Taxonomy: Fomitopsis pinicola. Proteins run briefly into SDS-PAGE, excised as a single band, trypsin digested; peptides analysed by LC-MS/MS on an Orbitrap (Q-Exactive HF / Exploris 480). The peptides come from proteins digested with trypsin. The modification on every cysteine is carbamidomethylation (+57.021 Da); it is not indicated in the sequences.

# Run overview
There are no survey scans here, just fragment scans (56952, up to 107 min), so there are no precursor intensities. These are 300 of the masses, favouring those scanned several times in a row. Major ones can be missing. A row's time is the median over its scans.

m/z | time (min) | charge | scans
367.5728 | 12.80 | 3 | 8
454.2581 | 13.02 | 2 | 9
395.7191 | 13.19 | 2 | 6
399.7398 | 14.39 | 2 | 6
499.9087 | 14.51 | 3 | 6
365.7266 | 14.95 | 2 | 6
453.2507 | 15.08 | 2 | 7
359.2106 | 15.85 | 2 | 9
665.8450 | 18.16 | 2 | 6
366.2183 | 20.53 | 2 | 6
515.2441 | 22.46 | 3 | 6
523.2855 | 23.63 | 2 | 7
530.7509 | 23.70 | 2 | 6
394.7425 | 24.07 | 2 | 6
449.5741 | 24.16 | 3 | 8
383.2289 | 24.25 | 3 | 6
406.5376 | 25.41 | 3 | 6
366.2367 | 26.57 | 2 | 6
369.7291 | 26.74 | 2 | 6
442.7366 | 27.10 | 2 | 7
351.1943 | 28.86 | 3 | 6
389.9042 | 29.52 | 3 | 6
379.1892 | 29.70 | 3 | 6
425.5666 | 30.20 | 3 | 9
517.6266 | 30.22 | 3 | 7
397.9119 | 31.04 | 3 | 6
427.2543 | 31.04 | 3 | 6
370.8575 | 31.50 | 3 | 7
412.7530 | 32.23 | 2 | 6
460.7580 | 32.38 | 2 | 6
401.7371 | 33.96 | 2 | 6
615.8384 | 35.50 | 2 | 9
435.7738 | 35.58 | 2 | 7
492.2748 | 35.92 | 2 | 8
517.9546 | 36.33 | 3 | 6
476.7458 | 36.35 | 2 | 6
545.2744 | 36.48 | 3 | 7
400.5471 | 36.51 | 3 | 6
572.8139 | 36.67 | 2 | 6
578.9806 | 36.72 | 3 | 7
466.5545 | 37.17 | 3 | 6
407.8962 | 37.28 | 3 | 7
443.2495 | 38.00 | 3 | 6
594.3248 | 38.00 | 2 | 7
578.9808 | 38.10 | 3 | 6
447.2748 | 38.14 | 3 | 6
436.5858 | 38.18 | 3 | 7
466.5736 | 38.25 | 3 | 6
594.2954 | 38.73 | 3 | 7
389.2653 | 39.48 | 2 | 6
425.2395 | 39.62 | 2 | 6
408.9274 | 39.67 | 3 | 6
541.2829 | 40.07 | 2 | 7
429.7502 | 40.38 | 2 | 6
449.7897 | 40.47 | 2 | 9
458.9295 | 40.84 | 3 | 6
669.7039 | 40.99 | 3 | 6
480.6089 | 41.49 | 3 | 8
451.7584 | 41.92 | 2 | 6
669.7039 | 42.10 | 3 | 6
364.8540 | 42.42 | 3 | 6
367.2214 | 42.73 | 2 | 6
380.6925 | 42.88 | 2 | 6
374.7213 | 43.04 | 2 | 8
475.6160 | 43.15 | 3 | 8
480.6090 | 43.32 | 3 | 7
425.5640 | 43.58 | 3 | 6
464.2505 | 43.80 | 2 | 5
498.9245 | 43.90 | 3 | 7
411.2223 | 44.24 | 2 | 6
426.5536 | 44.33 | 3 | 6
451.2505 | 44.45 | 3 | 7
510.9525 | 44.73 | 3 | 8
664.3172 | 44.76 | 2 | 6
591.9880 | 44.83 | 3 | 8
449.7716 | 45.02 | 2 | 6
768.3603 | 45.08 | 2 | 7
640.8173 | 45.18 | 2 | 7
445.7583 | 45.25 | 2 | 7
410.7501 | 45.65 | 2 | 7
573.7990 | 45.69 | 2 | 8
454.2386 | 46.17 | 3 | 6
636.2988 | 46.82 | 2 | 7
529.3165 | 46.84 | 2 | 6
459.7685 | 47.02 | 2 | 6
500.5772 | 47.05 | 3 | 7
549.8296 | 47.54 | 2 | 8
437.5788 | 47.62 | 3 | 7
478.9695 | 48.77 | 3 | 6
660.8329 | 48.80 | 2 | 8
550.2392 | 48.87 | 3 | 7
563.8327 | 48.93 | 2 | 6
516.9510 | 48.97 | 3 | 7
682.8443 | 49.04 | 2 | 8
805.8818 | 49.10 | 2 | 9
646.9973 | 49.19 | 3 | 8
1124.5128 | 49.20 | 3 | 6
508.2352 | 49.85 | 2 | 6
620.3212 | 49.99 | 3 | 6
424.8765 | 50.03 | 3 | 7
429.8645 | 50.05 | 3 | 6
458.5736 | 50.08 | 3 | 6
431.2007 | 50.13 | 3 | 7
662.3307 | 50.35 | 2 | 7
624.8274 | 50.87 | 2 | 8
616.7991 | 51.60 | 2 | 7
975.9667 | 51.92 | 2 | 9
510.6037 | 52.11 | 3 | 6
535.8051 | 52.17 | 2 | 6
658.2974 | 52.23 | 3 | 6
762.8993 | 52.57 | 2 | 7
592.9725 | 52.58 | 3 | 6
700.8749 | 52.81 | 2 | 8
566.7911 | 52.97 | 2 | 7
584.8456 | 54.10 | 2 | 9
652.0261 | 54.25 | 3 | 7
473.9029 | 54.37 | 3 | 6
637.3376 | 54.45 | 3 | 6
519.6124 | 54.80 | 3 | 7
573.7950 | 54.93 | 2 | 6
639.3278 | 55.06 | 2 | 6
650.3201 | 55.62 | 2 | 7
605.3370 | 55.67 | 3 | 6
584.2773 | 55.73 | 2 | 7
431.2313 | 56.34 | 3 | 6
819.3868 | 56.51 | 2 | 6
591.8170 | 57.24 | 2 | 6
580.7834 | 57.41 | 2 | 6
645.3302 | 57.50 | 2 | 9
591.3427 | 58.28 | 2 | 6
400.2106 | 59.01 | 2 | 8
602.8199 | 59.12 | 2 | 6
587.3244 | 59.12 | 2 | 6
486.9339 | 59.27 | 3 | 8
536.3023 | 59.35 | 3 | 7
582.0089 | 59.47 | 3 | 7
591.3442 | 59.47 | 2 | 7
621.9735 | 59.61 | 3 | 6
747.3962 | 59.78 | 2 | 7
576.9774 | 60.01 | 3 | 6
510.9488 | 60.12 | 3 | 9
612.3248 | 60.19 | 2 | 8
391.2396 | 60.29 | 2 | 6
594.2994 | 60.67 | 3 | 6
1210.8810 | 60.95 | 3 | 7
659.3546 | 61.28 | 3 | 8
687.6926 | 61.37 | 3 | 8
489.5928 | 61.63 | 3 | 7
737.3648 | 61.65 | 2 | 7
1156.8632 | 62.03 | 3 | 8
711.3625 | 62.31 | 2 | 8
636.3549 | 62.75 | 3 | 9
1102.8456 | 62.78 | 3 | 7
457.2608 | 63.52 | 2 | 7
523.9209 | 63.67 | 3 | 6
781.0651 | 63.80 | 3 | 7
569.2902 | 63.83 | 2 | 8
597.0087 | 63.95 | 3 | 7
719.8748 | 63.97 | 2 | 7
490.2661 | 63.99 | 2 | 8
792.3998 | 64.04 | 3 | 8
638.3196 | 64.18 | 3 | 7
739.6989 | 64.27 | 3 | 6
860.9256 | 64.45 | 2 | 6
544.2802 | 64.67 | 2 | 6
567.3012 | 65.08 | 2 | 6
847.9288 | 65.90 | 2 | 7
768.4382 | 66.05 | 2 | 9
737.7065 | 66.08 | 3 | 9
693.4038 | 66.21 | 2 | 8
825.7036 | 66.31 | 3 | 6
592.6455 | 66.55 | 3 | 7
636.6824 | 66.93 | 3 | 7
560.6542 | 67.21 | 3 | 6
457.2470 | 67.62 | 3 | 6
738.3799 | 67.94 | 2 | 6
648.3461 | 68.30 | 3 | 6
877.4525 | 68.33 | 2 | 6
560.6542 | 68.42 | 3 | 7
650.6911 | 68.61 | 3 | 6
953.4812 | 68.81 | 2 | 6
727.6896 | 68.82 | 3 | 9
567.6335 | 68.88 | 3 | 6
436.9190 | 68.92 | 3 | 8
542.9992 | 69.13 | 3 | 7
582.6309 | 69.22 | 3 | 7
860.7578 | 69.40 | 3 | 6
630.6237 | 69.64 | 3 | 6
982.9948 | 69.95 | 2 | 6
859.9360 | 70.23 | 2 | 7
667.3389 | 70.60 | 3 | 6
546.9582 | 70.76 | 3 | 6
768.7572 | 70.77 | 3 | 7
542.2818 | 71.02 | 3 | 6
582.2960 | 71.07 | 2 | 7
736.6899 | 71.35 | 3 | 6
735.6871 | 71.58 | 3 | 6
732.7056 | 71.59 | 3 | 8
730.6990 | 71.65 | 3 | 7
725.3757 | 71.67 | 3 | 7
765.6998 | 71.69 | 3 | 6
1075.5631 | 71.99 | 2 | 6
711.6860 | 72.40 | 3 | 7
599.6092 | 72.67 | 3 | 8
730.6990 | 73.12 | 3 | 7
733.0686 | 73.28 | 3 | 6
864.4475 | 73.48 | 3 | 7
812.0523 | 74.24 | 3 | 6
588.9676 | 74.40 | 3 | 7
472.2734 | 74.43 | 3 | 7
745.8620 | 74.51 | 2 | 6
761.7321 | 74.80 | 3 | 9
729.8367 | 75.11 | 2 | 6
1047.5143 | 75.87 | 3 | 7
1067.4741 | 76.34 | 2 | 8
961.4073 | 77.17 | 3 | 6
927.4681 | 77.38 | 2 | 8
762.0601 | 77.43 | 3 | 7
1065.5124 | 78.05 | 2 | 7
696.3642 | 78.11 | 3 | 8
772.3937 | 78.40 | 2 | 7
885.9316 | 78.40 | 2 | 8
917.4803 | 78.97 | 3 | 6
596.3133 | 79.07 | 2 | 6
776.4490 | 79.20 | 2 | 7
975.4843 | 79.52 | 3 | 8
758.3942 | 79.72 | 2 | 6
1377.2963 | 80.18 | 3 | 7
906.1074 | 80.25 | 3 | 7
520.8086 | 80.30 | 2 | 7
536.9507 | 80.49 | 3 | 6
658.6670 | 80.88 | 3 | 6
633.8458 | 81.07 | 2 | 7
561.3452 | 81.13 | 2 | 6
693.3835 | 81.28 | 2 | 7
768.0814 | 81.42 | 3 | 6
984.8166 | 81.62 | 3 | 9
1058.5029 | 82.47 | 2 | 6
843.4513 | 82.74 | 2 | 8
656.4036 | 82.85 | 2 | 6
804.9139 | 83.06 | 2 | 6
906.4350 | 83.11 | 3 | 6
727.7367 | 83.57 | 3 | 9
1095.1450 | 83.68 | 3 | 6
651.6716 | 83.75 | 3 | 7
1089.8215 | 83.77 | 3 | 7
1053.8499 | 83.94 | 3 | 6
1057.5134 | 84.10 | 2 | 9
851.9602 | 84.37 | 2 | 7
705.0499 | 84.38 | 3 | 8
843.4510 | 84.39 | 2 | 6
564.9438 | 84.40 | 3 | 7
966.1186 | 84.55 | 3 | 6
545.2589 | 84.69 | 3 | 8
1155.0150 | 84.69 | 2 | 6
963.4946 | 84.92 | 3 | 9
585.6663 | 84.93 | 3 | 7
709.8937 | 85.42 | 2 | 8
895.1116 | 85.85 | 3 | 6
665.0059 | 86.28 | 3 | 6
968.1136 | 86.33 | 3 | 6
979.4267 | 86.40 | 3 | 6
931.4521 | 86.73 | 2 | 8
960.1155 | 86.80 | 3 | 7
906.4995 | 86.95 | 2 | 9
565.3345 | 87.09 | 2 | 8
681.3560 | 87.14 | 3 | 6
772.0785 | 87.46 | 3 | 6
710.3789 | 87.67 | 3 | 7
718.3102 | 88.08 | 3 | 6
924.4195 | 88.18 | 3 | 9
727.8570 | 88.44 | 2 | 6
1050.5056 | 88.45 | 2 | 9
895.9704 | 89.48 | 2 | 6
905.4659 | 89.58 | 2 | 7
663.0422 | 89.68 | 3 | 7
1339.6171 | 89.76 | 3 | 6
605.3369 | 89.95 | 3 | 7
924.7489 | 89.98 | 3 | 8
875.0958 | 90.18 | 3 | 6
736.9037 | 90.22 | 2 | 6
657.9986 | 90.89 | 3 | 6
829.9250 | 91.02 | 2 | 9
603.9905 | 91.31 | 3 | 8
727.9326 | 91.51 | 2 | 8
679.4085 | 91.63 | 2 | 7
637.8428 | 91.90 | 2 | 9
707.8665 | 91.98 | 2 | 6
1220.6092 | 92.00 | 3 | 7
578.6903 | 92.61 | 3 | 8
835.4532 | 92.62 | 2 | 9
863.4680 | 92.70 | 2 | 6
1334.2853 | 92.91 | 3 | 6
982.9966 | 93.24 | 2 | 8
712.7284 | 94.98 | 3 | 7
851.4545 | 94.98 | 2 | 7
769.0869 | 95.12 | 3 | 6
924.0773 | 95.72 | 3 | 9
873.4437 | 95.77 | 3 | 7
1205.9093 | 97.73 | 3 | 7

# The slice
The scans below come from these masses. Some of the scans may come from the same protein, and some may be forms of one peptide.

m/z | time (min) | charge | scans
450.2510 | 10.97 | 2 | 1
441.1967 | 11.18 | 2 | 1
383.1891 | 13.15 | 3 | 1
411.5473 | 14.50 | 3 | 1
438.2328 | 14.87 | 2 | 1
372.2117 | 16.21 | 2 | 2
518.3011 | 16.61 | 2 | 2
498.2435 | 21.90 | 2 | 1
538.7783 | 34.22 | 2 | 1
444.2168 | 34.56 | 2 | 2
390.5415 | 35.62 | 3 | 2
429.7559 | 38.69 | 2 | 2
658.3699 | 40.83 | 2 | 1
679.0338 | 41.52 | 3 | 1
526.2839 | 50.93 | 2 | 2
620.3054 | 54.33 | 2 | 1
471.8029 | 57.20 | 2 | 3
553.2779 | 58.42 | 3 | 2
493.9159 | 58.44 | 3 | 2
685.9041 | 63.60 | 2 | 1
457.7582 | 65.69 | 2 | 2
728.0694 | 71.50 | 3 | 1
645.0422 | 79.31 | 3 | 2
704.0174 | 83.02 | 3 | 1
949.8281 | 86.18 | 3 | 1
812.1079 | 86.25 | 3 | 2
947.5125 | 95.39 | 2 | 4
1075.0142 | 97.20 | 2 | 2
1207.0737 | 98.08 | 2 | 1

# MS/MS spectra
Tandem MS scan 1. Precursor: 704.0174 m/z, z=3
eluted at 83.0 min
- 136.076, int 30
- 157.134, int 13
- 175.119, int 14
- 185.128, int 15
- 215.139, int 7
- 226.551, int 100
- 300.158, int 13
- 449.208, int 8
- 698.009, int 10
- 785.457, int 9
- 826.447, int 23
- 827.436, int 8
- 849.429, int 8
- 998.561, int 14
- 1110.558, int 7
Best match: unassigned

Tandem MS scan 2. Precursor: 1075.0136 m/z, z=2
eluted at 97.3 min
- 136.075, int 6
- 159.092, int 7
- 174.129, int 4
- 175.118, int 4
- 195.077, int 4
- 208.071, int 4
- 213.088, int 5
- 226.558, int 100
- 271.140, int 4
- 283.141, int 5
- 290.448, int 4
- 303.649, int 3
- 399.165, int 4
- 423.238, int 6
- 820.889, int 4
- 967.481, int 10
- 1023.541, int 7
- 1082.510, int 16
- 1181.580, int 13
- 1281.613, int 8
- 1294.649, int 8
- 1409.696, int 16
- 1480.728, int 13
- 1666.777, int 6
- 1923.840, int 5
Best match: VGNPDWADLVDTQVTDFTR
Probability correct: 0.99
Alternatives: none
Matched peaks: 175.118 y1; 423.238 y3; 967.481 y8; 1082.510 y9; 1181.580 y10; 1294.649 y11; 1409.696 y12; 1480.728 y13; 1666.777 y14; 271.140 b3; 399.165 int. PDW; 159.092 Imm-W

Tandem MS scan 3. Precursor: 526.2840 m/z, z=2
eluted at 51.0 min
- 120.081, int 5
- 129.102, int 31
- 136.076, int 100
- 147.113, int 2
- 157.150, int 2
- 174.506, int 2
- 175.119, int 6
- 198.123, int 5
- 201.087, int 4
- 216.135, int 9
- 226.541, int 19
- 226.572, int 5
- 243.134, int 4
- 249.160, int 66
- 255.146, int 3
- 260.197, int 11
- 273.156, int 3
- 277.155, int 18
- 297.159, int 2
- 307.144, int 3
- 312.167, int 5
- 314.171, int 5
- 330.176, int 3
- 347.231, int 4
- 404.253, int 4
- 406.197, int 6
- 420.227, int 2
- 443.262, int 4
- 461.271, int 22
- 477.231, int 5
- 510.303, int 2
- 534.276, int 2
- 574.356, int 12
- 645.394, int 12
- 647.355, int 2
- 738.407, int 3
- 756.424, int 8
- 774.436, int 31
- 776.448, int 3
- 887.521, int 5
Best match: QYLLNICK
Probability correct: 0.98
Alternatives: none
Matched peaks: 147.113 y1; 307.144 y2; 420.227 y3; 534.276 y4; 647.355 y5; 129.102 y1-H2O; 136.076 Imm-Y
Likely co-fragmented peptide: YLEAIGGSKL/2 at m/z 525.80, with 260.197 y2; 277.155 b2; 347.231 y3; 404.253 y4; 406.197 b3; 461.271 y5; 477.231 b4; 574.356 y6; 645.394 y7; 774.436 y8; 887.521 y9

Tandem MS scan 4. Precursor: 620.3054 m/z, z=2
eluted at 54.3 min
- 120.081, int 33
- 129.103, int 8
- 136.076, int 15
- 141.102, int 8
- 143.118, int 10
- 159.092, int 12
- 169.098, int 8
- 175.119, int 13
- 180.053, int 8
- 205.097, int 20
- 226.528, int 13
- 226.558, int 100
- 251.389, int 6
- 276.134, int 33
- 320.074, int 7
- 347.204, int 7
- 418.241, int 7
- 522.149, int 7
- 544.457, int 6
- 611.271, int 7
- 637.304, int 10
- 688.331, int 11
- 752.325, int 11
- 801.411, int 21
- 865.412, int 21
Best match: FGAVLDM[Oxidation]VTDR
Probability correct: 0.99
Alternatives: none
Matched peaks: 175.119 y1; 637.304 y5; 752.325 y6; 865.412 y7; 205.097 b2; 276.134 b3; 688.331 y6-CH4SO; 801.411 y7-CH4SO; 120.081 Imm-F

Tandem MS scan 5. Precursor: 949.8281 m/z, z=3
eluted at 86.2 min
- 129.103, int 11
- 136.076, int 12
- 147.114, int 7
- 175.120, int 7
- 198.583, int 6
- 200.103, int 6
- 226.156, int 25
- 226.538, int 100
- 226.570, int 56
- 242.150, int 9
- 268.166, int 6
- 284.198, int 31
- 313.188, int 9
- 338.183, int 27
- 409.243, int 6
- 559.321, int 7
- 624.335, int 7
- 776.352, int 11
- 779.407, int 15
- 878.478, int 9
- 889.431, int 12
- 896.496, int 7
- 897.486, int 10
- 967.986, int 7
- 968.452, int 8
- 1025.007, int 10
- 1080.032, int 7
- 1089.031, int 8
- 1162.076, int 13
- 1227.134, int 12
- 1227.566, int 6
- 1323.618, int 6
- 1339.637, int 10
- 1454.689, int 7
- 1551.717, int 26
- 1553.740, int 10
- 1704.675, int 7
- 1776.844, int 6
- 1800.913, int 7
Best match: IGIIQFQLSAPKPDMDNTVVINDYR
Probability correct: 0.90
Alternatives: none
Matched peaks: 175.120 y1; 338.183 y2; 779.407 y6; 878.478 y7; 1339.637 y11; 1551.717 y13; 1776.844 y15; 1162.076 y20^2; 284.198 b3; 1080.032 y19-NH3^2; 136.076 Imm-Y

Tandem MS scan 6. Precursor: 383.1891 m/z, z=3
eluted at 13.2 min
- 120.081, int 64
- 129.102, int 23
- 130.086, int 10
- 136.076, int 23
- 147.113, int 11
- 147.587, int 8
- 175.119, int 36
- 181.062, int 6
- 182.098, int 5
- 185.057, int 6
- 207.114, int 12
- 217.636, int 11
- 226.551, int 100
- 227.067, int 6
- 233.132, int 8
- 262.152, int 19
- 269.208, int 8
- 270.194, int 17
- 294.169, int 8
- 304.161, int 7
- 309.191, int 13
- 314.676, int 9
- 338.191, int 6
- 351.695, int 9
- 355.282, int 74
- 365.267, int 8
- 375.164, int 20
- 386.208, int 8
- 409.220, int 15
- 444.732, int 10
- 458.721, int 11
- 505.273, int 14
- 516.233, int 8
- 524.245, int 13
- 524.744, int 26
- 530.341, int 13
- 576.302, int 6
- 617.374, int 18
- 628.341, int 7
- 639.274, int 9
Best match: VCADRIEER
Probability correct: 0.99
Alternatives: none
Matched peaks: 175.119 y1; 304.161 y2; 351.695 y5^2; 444.732 y7^2; 524.744 y8^2; 516.233 y8-NH3^2

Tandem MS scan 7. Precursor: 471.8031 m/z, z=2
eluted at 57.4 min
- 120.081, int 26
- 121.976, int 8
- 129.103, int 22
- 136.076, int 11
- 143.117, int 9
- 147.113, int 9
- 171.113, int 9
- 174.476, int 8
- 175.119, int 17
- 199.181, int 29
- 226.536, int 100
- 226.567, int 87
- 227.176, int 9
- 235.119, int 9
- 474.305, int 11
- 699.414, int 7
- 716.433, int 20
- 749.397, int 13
Best match: no reliable match

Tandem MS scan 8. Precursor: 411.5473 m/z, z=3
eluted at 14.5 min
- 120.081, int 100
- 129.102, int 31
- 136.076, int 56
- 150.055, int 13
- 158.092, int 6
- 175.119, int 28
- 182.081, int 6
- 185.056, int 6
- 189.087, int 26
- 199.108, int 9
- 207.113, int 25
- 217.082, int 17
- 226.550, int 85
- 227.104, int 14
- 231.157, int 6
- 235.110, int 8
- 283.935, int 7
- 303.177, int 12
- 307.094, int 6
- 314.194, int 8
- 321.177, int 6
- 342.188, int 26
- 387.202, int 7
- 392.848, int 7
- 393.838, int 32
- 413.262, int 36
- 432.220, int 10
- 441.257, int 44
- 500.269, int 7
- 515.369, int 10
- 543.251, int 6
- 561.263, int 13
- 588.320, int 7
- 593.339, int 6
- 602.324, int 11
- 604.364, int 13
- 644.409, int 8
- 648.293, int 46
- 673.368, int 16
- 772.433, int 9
Best match: YAPEVASKPDR
Probability correct: 0.99
Alternatives: none
Matched peaks: 175.119 y1; 387.202 y3; 602.324 y5; 673.368 y6; 772.433 y7; 235.110 b2; 158.092 y1-NH3; 207.113 a2; 136.076 Imm-Y
Likely co-fragmented peptide: RGQVFSEEQR/3 at m/z 412.54, with 303.177 y2; 342.188 b3; 432.220 y3; 441.257 b4; 561.263 y4

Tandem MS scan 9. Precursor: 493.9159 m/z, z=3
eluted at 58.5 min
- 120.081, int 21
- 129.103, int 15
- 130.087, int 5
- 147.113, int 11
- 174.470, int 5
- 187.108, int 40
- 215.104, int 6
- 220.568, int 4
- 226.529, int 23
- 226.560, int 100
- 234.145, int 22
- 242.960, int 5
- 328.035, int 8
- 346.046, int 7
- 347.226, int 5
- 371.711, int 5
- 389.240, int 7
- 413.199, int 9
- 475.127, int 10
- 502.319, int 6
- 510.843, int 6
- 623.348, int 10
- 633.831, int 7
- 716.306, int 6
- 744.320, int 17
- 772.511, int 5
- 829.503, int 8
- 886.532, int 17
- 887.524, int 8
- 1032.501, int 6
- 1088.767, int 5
Best match: DVERDEIEFLSK
Probability correct: 0.99
Alternatives: none
Matched peaks: 147.113 y1; 234.145 y2; 347.226 y3; 623.348 y5; 215.104 b2; 744.320 b6; 129.103 y1-H2O; 130.087 y1-NH3; 187.108 a2; 120.081 Imm-F

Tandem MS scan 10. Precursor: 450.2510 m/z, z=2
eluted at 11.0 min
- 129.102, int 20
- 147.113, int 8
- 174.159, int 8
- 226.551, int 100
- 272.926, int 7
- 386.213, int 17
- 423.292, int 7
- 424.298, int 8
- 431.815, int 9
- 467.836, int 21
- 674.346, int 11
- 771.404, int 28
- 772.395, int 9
Best match: KPAAAEQGK
Probability correct: 0.90
Alternatives: none
Matched peaks: 147.113 y1; 674.346 y7; 771.404 y8; 129.102 y1-H2O

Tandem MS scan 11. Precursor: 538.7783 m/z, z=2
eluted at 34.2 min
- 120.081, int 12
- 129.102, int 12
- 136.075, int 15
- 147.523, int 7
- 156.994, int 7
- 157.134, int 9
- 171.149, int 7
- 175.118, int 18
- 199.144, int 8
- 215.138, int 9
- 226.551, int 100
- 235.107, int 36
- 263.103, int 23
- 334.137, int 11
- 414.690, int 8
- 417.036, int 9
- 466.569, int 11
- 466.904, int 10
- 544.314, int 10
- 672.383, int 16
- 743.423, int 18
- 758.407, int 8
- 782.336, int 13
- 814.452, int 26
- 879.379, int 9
Best match: DFAAQQLQR
Probability correct: 0.99
Alternatives: none
Matched peaks: 175.118 y1; 544.314 y4; 672.383 y5; 743.423 y6; 814.452 y7; 263.103 b2; 334.137 b3; 235.107 a2; 120.081 Imm-F

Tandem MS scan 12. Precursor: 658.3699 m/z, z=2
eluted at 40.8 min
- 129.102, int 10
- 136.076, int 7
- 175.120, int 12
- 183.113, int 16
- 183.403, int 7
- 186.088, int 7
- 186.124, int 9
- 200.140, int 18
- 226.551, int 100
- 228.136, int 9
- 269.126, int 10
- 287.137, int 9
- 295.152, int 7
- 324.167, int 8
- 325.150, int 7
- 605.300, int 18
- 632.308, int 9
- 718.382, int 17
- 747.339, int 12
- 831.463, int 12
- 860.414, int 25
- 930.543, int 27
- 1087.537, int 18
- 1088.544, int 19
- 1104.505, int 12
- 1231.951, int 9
Best match: GQTVVIIGTGASGR
Probability correct: 0.99
Alternatives: none
Matched peaks: 175.120 y1; 605.300 y7; 718.382 y8; 831.463 y9; 930.543 y10; 186.088 b2; 287.137 b3; 269.126 b3-H2O

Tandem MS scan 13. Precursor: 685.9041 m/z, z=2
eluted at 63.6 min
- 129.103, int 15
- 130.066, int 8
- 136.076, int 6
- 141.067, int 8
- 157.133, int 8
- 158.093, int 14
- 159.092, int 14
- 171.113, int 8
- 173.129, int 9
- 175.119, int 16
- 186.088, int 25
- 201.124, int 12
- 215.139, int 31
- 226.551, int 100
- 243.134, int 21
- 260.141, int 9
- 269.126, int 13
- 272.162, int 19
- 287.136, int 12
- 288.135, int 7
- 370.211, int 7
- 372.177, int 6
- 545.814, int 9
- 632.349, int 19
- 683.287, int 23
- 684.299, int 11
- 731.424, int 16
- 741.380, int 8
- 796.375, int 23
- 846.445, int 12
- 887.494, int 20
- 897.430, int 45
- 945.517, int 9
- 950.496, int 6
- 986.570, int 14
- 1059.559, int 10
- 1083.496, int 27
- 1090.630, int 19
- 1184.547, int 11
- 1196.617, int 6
Best match: SIAIVGGGSGGLAALK
Probability correct: 0.90
Alternatives: none
Matched peaks: 887.494 y11; 986.570 y12; 201.124 b2; 272.162 b3; 129.103 y1-H2O; 173.129 a2
Likely co-fragmented peptide: LEELSPSTHNVDVPNVFR/3 at m/z 685.02, with 175.119 y1; 243.134 b2; 372.177 b3; 632.349 y5; 731.424 y6; 846.445 y7; 945.517 y8; 1059.559 y9; 1196.617 y10

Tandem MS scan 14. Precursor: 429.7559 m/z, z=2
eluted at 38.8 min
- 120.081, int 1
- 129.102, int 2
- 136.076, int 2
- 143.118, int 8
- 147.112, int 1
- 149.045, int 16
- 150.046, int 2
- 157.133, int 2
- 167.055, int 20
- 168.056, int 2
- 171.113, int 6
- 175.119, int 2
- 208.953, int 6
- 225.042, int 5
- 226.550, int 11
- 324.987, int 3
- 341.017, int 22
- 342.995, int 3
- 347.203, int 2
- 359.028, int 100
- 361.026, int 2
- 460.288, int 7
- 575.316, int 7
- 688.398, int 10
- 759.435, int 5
Best match: VALDLATR
Probability correct: 0.99
Alternatives: none
Matched peaks: 175.119 y1; 347.203 y3; 460.288 y4; 575.316 y5; 688.398 y6; 759.435 y7; 171.113 b2; 143.118 a2

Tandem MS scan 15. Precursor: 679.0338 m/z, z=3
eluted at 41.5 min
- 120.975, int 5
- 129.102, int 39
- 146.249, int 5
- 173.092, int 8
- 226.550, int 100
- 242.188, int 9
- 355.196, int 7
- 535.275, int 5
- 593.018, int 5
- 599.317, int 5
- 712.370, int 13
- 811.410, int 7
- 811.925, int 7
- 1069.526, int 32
Best match: TALKPTPEKPGEYSLTFR
Probability correct: 0.90
Alternatives: none
Matched peaks: 1069.526 y9; 535.275 y9^2; 599.317 y10^2; 712.370 y12^2; 811.410 y14^2; 173.092 b2; 355.196 int. PEK

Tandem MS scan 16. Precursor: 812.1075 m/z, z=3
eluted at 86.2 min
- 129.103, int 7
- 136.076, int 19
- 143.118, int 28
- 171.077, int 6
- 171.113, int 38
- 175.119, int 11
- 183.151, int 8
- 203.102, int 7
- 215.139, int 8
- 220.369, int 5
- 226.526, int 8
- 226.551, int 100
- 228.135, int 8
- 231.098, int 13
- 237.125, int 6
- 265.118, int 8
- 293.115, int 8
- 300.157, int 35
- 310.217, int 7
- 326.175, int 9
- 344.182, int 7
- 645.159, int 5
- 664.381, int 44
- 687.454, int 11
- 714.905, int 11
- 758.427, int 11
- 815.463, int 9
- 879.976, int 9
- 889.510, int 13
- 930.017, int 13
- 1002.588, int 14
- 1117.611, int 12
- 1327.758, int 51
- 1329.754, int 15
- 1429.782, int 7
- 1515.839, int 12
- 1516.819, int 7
Best match: AVEYLTEISTPIDLSDKSALLR
Probability correct: 0.99
Alternatives: none
Matched peaks: 175.119 y1; 687.454 y6; 889.510 y8; 1002.588 y9; 1117.611 y10; 1327.758 y12; 664.381 y12^2; 714.905 y13^2; 1515.839 y14; 758.427 y14^2; 930.017 y17^2; 171.113 b2; 300.157 b3; 143.118 a2; 203.102 int. TE-CO; 215.139 int. LT; 231.098 int. TE; 265.118 int. EY-CO; 293.115 int. EY; 344.182 int. LTE; 136.076 Imm-Y

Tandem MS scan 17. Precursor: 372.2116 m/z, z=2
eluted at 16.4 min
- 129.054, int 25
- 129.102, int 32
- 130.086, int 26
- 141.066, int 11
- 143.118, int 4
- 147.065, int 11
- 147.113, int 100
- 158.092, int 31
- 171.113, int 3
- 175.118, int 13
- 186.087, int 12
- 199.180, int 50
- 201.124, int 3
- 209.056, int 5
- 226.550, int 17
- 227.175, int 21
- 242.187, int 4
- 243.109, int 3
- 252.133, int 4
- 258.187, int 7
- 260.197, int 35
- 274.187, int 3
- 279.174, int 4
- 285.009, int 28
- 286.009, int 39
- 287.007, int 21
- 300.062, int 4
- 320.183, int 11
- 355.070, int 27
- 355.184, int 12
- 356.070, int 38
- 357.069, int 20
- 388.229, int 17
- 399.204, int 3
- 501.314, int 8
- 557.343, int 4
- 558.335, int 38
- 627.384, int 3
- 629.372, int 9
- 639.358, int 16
Best match: NAGINVR
Probability correct: 0.99
Alternatives: none
Matched peaks: 175.118 y1; 274.187 y2; 388.229 y3; 501.314 y4; 558.335 y5; 629.372 y6; 186.087 b2; 243.109 b3; 158.092 a2

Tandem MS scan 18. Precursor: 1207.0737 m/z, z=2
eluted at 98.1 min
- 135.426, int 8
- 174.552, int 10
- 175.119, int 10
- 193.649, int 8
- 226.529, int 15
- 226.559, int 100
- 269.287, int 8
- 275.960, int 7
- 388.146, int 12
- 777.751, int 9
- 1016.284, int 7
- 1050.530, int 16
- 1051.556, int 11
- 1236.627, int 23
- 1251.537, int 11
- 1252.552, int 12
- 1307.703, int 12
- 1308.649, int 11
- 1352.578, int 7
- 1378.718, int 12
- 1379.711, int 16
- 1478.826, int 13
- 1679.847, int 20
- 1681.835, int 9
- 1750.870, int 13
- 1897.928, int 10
Best match: SGNEQFASDVAAWTFQETGVLR
Probability correct: 0.90
Alternatives: none
Matched peaks: 175.119 y1; 1236.627 y10; 1378.718 y12; 1679.847 y15; 1750.870 y16; 1897.928 y17; 388.146 b4; 1379.711 y12 M+1

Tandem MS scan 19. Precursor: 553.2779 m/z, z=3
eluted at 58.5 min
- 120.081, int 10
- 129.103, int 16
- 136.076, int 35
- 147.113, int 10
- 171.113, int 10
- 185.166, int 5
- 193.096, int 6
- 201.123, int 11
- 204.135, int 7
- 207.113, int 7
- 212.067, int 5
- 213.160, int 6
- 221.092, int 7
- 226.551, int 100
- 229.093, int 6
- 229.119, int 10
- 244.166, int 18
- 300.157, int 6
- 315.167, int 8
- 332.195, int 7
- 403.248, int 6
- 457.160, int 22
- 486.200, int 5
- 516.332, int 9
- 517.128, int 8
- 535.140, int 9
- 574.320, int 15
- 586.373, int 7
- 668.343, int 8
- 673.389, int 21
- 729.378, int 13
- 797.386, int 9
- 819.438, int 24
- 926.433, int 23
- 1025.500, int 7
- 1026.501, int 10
Best match: LGYADLVEEANHAGAK
Probability correct: 0.90
Alternatives: none
Matched peaks: 147.113 y1; 668.343 y7; 797.386 y8; 926.433 y9; 1025.500 y10; 171.113 b2; 129.103 y1-H2O; 201.123 y2-NH3; 300.157 int. ADL; 136.076 Imm-Y

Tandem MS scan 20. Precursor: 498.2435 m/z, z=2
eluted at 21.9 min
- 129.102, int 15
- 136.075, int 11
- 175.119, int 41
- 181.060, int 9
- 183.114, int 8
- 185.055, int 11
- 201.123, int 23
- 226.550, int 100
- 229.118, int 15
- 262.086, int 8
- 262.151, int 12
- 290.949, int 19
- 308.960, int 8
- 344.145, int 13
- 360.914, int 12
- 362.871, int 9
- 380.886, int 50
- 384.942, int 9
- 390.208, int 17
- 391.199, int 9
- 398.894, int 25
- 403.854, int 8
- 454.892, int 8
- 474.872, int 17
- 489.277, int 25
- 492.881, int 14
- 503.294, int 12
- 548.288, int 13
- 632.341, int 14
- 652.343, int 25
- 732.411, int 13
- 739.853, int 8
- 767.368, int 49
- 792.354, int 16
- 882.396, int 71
Best match: IDDYVQSR
Probability correct: 0.99
Alternatives: none
Matched peaks: 175.119 y1; 262.151 y2; 390.208 y3; 489.277 y4; 652.343 y5; 767.368 y6; 882.396 y7; 229.118 b2; 344.145 b3; 201.123 a2; 391.199 int. YVQ; 136.075 Imm-Y

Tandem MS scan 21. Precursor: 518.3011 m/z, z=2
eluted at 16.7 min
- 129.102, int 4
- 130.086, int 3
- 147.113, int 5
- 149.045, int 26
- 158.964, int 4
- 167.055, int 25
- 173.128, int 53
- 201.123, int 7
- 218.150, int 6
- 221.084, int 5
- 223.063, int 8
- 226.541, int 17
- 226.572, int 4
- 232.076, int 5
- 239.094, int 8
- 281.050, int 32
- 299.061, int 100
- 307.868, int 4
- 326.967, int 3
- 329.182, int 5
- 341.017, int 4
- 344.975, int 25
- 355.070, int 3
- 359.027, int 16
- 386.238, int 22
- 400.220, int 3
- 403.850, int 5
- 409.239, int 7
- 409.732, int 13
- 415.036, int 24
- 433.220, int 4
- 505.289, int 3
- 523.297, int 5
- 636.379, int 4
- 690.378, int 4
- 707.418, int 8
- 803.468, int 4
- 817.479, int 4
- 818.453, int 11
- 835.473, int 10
Best match: SIQALHPAAK
Probability correct: 0.99
Alternatives: none
Matched peaks: 147.113 y1; 218.150 y2; 386.238 y4; 523.297 y5; 636.379 y6; 707.418 y7; 835.473 y8; 201.123 b2; 329.182 b3; 400.220 b4; 818.453 b8; 409.732 b8^2; 129.102 y1-H2O; 130.086 y1-NH3; 173.128 a2

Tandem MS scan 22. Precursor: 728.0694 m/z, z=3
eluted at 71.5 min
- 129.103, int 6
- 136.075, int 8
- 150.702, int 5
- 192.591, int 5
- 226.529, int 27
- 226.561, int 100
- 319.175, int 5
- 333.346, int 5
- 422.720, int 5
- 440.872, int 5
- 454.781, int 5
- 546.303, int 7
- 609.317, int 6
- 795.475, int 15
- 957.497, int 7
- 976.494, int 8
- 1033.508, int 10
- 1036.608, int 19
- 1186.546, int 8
Best match: not identified

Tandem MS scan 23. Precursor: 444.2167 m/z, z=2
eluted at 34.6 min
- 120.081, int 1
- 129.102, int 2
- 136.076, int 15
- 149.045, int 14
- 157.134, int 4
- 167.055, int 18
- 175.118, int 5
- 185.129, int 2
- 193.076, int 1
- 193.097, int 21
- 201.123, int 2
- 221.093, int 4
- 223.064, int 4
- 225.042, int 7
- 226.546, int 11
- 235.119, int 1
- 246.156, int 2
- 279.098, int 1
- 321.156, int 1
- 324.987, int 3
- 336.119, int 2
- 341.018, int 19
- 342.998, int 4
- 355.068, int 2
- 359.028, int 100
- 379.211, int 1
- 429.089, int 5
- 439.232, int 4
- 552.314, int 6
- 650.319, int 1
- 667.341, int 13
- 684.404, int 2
Best match: GYDLTYR
Probability correct: 0.95
Alternatives: none
Matched peaks: 175.118 y1; 439.232 y3; 552.314 y4; 667.341 y5; 221.093 b2; 336.119 b3; 321.156 y2-NH3; 650.319 y5-NH3; 193.097 a2; 136.076 Imm-Y

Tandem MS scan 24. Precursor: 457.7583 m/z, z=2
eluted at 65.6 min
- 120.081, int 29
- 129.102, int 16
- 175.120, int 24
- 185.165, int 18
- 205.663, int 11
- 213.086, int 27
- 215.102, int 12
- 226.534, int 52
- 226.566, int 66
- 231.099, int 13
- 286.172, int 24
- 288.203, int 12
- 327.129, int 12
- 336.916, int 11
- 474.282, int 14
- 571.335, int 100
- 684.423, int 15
Best match: ETIPWLR
Probability correct: 0.99
Alternatives: none
Matched peaks: 175.120 y1; 288.203 y2; 474.282 y3; 571.335 y4; 286.172 y4^2; 684.423 y5; 231.099 b2; 213.086 b2-H2O

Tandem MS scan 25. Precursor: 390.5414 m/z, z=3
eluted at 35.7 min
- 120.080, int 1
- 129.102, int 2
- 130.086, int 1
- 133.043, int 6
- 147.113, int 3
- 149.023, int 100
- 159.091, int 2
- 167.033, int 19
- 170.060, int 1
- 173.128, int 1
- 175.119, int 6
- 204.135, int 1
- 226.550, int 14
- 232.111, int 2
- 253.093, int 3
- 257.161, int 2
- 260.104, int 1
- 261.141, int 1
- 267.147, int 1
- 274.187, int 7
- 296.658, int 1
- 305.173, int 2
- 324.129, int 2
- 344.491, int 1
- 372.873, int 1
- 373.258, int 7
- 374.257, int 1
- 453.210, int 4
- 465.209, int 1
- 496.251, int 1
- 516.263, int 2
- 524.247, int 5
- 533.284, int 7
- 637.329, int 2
Best match: SLHDALCVVR
Probability correct: 0.99
Alternatives: none
Matched peaks: 175.119 y1; 274.187 y2; 373.258 y3; 533.284 y4; 267.147 y4^2; 453.210 b4; 524.247 b5; 637.329 b6; 257.161 y2-NH3; 516.263 y4-NH3; 173.128 a2; 496.251 a5; 324.129 int. HDA; 133.043 Imm-C(cam)

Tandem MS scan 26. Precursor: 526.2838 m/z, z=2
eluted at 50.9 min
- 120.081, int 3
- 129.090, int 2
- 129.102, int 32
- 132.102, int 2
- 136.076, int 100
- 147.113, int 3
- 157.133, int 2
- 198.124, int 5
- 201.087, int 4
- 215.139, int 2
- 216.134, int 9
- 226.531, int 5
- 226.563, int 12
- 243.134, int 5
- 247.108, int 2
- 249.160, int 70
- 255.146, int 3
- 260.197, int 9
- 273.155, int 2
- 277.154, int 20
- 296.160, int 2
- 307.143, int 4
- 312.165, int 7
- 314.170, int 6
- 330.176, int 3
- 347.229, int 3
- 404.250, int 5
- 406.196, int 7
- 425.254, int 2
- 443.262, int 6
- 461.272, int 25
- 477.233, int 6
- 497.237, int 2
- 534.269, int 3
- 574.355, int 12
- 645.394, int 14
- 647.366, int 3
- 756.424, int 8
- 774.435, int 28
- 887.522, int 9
Same precursor as scan 3 and at about the same time. Recurring here: scan 3's y1, y2, y4 and y5.
Best match: QYLLNICK
Probability correct: 0.98
Alternatives: none
Matched peaks: 147.113 y1; 307.143 y2; 534.269 y4; 647.366 y5; 129.102 y1-H2O; 136.076 Imm-Y
Likely co-fragmented peptide: YLEAIGGSKL/2 at m/z 525.80, with 132.102 y1; 260.197 y2; 277.154 b2; 347.229 y3; 404.250 y4; 406.196 b3; 461.272 y5; 477.233 b4; 574.355 y6; 645.394 y7; 774.435 y8; 887.522 y9

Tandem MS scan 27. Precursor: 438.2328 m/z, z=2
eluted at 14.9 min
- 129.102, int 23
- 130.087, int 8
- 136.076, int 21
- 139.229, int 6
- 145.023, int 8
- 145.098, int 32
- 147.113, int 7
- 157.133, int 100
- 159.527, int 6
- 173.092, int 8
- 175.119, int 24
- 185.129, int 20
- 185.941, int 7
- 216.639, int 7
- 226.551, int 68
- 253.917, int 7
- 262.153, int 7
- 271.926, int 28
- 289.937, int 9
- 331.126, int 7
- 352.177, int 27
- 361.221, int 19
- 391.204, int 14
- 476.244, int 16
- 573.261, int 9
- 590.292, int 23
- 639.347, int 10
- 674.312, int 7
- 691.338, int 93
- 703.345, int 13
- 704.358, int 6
Best match: AITNDVSR
Probability correct: 0.99
Alternatives: none
Matched peaks: 175.119 y1; 262.153 y2; 361.221 y3; 476.244 y4; 590.292 y5; 691.338 y6; 185.129 b2; 573.261 y5-NH3; 674.312 y6-NH3; 157.133 a2; 331.126 int. TND

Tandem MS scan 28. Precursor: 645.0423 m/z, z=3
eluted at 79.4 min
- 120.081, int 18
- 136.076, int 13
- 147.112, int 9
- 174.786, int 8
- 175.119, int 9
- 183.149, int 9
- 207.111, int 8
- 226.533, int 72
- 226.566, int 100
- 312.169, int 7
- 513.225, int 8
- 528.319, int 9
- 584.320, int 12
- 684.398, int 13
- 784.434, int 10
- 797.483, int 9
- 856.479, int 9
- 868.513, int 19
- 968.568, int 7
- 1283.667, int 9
Best match: KIDIDVLAPLASLGATAHK
Probability correct: 0.90
Alternatives: none
Matched peaks: 147.112 y1; 584.320 y6; 784.434 y8; 968.568 y10; 684.398 b6; 797.483 b7; 868.513 b8

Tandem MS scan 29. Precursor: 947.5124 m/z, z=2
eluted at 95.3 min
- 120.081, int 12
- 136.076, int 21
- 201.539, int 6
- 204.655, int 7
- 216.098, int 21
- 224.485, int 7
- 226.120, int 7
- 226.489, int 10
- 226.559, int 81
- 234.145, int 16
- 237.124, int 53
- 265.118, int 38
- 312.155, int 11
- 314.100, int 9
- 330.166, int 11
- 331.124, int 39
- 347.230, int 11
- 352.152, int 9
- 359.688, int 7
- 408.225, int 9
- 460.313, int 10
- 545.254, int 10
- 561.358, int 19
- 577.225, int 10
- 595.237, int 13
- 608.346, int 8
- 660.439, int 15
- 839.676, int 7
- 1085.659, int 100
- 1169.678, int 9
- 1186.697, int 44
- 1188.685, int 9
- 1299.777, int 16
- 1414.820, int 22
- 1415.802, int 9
Best match: TYSQDITPQSLVTLLSK
Probability correct: 0.99
Alternatives: none
Matched peaks: 234.145 y2; 347.230 y3; 460.313 y4; 561.358 y5; 660.439 y6; 1085.659 y10; 1186.697 y11; 1299.777 y12; 1414.820 y13; 265.118 b2; 352.152 b3; 595.237 b5; 1169.678 y11-NH3; 577.225 b5-H2O; 237.124 a2; 216.098 int. SQ; 226.120 int. PQ; 312.155 int. DIT-H2O; 330.166 int. DIT; 331.124 int. SQD; 136.076 Imm-Y

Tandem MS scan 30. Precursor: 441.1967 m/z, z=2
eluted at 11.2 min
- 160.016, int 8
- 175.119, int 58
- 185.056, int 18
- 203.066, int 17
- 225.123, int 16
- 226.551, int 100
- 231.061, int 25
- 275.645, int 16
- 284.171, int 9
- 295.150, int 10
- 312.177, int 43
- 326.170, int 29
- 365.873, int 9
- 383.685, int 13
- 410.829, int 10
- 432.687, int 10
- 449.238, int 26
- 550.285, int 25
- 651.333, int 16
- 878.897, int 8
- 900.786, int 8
Best match: DDTTHHR
Probability correct: 0.99
Alternatives: none
Matched peaks: 175.119 y1; 312.177 y2; 449.238 y3; 550.285 y4; 275.645 y4^2; 651.333 y5; 326.170 y5^2; 383.685 y6^2; 231.061 b2; 295.150 y2-NH3; 203.066 a2; 432.687 p-NH3^2

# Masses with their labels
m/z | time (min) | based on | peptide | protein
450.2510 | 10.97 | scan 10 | KPAAAEQGK | tRNA ligase (S8ESC6)
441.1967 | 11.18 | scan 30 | DDTTHHR | Dolichyl-diphosphooligosaccharide--protein glycosyltransferase subunit WBP1 (S8ETT8)
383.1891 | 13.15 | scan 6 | VCADRIEER | tRNA ligase (S8ESC6)
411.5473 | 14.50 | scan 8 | YAPEVASKPDR | C2H2-type domain-containing protein (S8FX19)
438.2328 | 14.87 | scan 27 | AITNDVSR | CDP-diacylglycerol--inositol 3-phosphatidyltransferase (S8FYI4)
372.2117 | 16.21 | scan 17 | NAGINVR | T-complex protein 1 subunit delta (S8DW79)
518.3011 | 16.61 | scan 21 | SIQALHPAAK | T-complex protein 1 subunit delta (S8DW79)
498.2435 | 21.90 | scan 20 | IDDYVQSR | T-complex protein 1 subunit delta (S8DW79)
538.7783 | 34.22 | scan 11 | DFAAQQLQR | C2H2-type domain-containing protein (S8FX19)
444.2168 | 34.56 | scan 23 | GYDLTYR | Dolichyl-diphosphooligosaccharide--protein glycosyltransferase subunit WBP1 (S8ETT8)
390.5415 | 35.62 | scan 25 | SLHDALCVVR | T-complex protein 1 subunit delta (S8DW79)
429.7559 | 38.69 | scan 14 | VALDLATR | CDP-diacylglycerol--inositol 3-phosphatidyltransferase (S8FYI4)
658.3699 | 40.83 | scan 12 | GQTVVIIGTGASGR | FAD/NAD-binding domain-containing protein (S8FFS6)
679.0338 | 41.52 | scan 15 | TALKPTPEKPGEYSLTFR | Dolichyl-diphosphooligosaccharide--protein glycosyltransferase subunit WBP1 (S8ETT8)
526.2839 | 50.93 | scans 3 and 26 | QYLLNICK | T-complex protein 1 subunit delta (S8DW79)
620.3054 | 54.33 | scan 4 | FGAVLDM[Oxidation]VTDR | CDP-diacylglycerol--inositol 3-phosphatidyltransferase (S8FYI4)
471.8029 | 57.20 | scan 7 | no label | -
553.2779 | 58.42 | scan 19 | LGYADLVEEANHAGAK | T-complex protein 1 subunit delta (S8DW79)
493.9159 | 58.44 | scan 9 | DVERDEIEFLSK | T-complex protein 1 subunit delta (S8DW79)
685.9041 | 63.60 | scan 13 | SIAIVGGGSGGLAALK | FAD/NAD-binding domain-containing protein (S8FFS6)
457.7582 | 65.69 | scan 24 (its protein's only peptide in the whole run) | ETIPWLR | L-lactate dehydrogenase (cytochrome) (A0A165UDG6) (rests on one peptide)
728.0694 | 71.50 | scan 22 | no label | -
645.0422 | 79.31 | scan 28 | KIDIDVLAPLASLGATAHK | Adenylosuccinate lyase (S8E3B3)
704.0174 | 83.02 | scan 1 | no label | -
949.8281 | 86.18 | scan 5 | IGIIQFQLSAPKPDMDNTVVINDYR | T-complex protein 1 subunit delta (S8DW79)
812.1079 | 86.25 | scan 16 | AVEYLTEISTPIDLSDKSALLR | T-complex protein 1 subunit delta (S8DW79)
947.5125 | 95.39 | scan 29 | TYSQDITPQSLVTLLSK | Dolichyl-diphosphooligosaccharide--protein glycosyltransferase subunit WBP1 (S8ETT8)
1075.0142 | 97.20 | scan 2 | VGNPDWADLVDTQVTDFTR | Fungal lipase-type domain-containing protein (S8EM74)
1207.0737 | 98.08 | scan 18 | SGNEQFASDVAAWTFQETGVLR | Dolichyl-diphosphooligosaccharide--protein glycosyltransferase subunit WBP1 (S8ETT8)

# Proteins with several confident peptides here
- Scans 3, 5, 9, 16, 17, 19, 20, 21, 25 and 26: 9 peptides of T-complex protein 1 subunit delta (FOMPIDRAFT_1132484, S8DW79, Fomitopsis schrenkii). These scans cover residues 50-59, 114-135, 219-243, 254-261, 300-311, 329-344, 376-385, 462-468 and 504-511 of its 511 residues.
- Scans 4, 14 and 27: 3 peptides of CDP-diacylglycerol--inositol 3-phosphatidyltransferase (FOMPIDRAFT_1021196, S8FYI4, Fomitopsis schrenkii). These scans cover residues 22-29, 93-103 and 152-159 of its 262 residues.
- Scans 6 and 10: 2 peptides of tRNA ligase (FOMPIDRAFT_1111366, S8ESC6, Fomitopsis schrenkii). These scans cover residues 549-557 and 643-651 of its 845 residues.
- Scans 8 and 11: 2 peptides of C2H2-type domain-containing protein (FOMPIDRAFT_1022699, S8FX19, Fomitopsis schrenkii). These scans cover residues 201-209 and 440-450 of its 910 residues.
- Scans 12 and 13: 2 peptides of FAD/NAD-binding domain-containing protein (FOMPIDRAFT_142480, S8FFS6, Fomitopsis schrenkii). These scans cover residues 6-21 and 211-224 of its 510 residues.
- Scans 15, 18, 23, 29 and 30: 5 peptides of Dolichyl-diphosphooligosaccharide--protein glycosyltransferase subunit WBP1 (FOMPIDRAFT_68212, S8ETT8, Fomitopsis schrenkii). These scans cover residues 51-57, 86-102, 259-280, 282-288 and 342-359 of its 440 residues.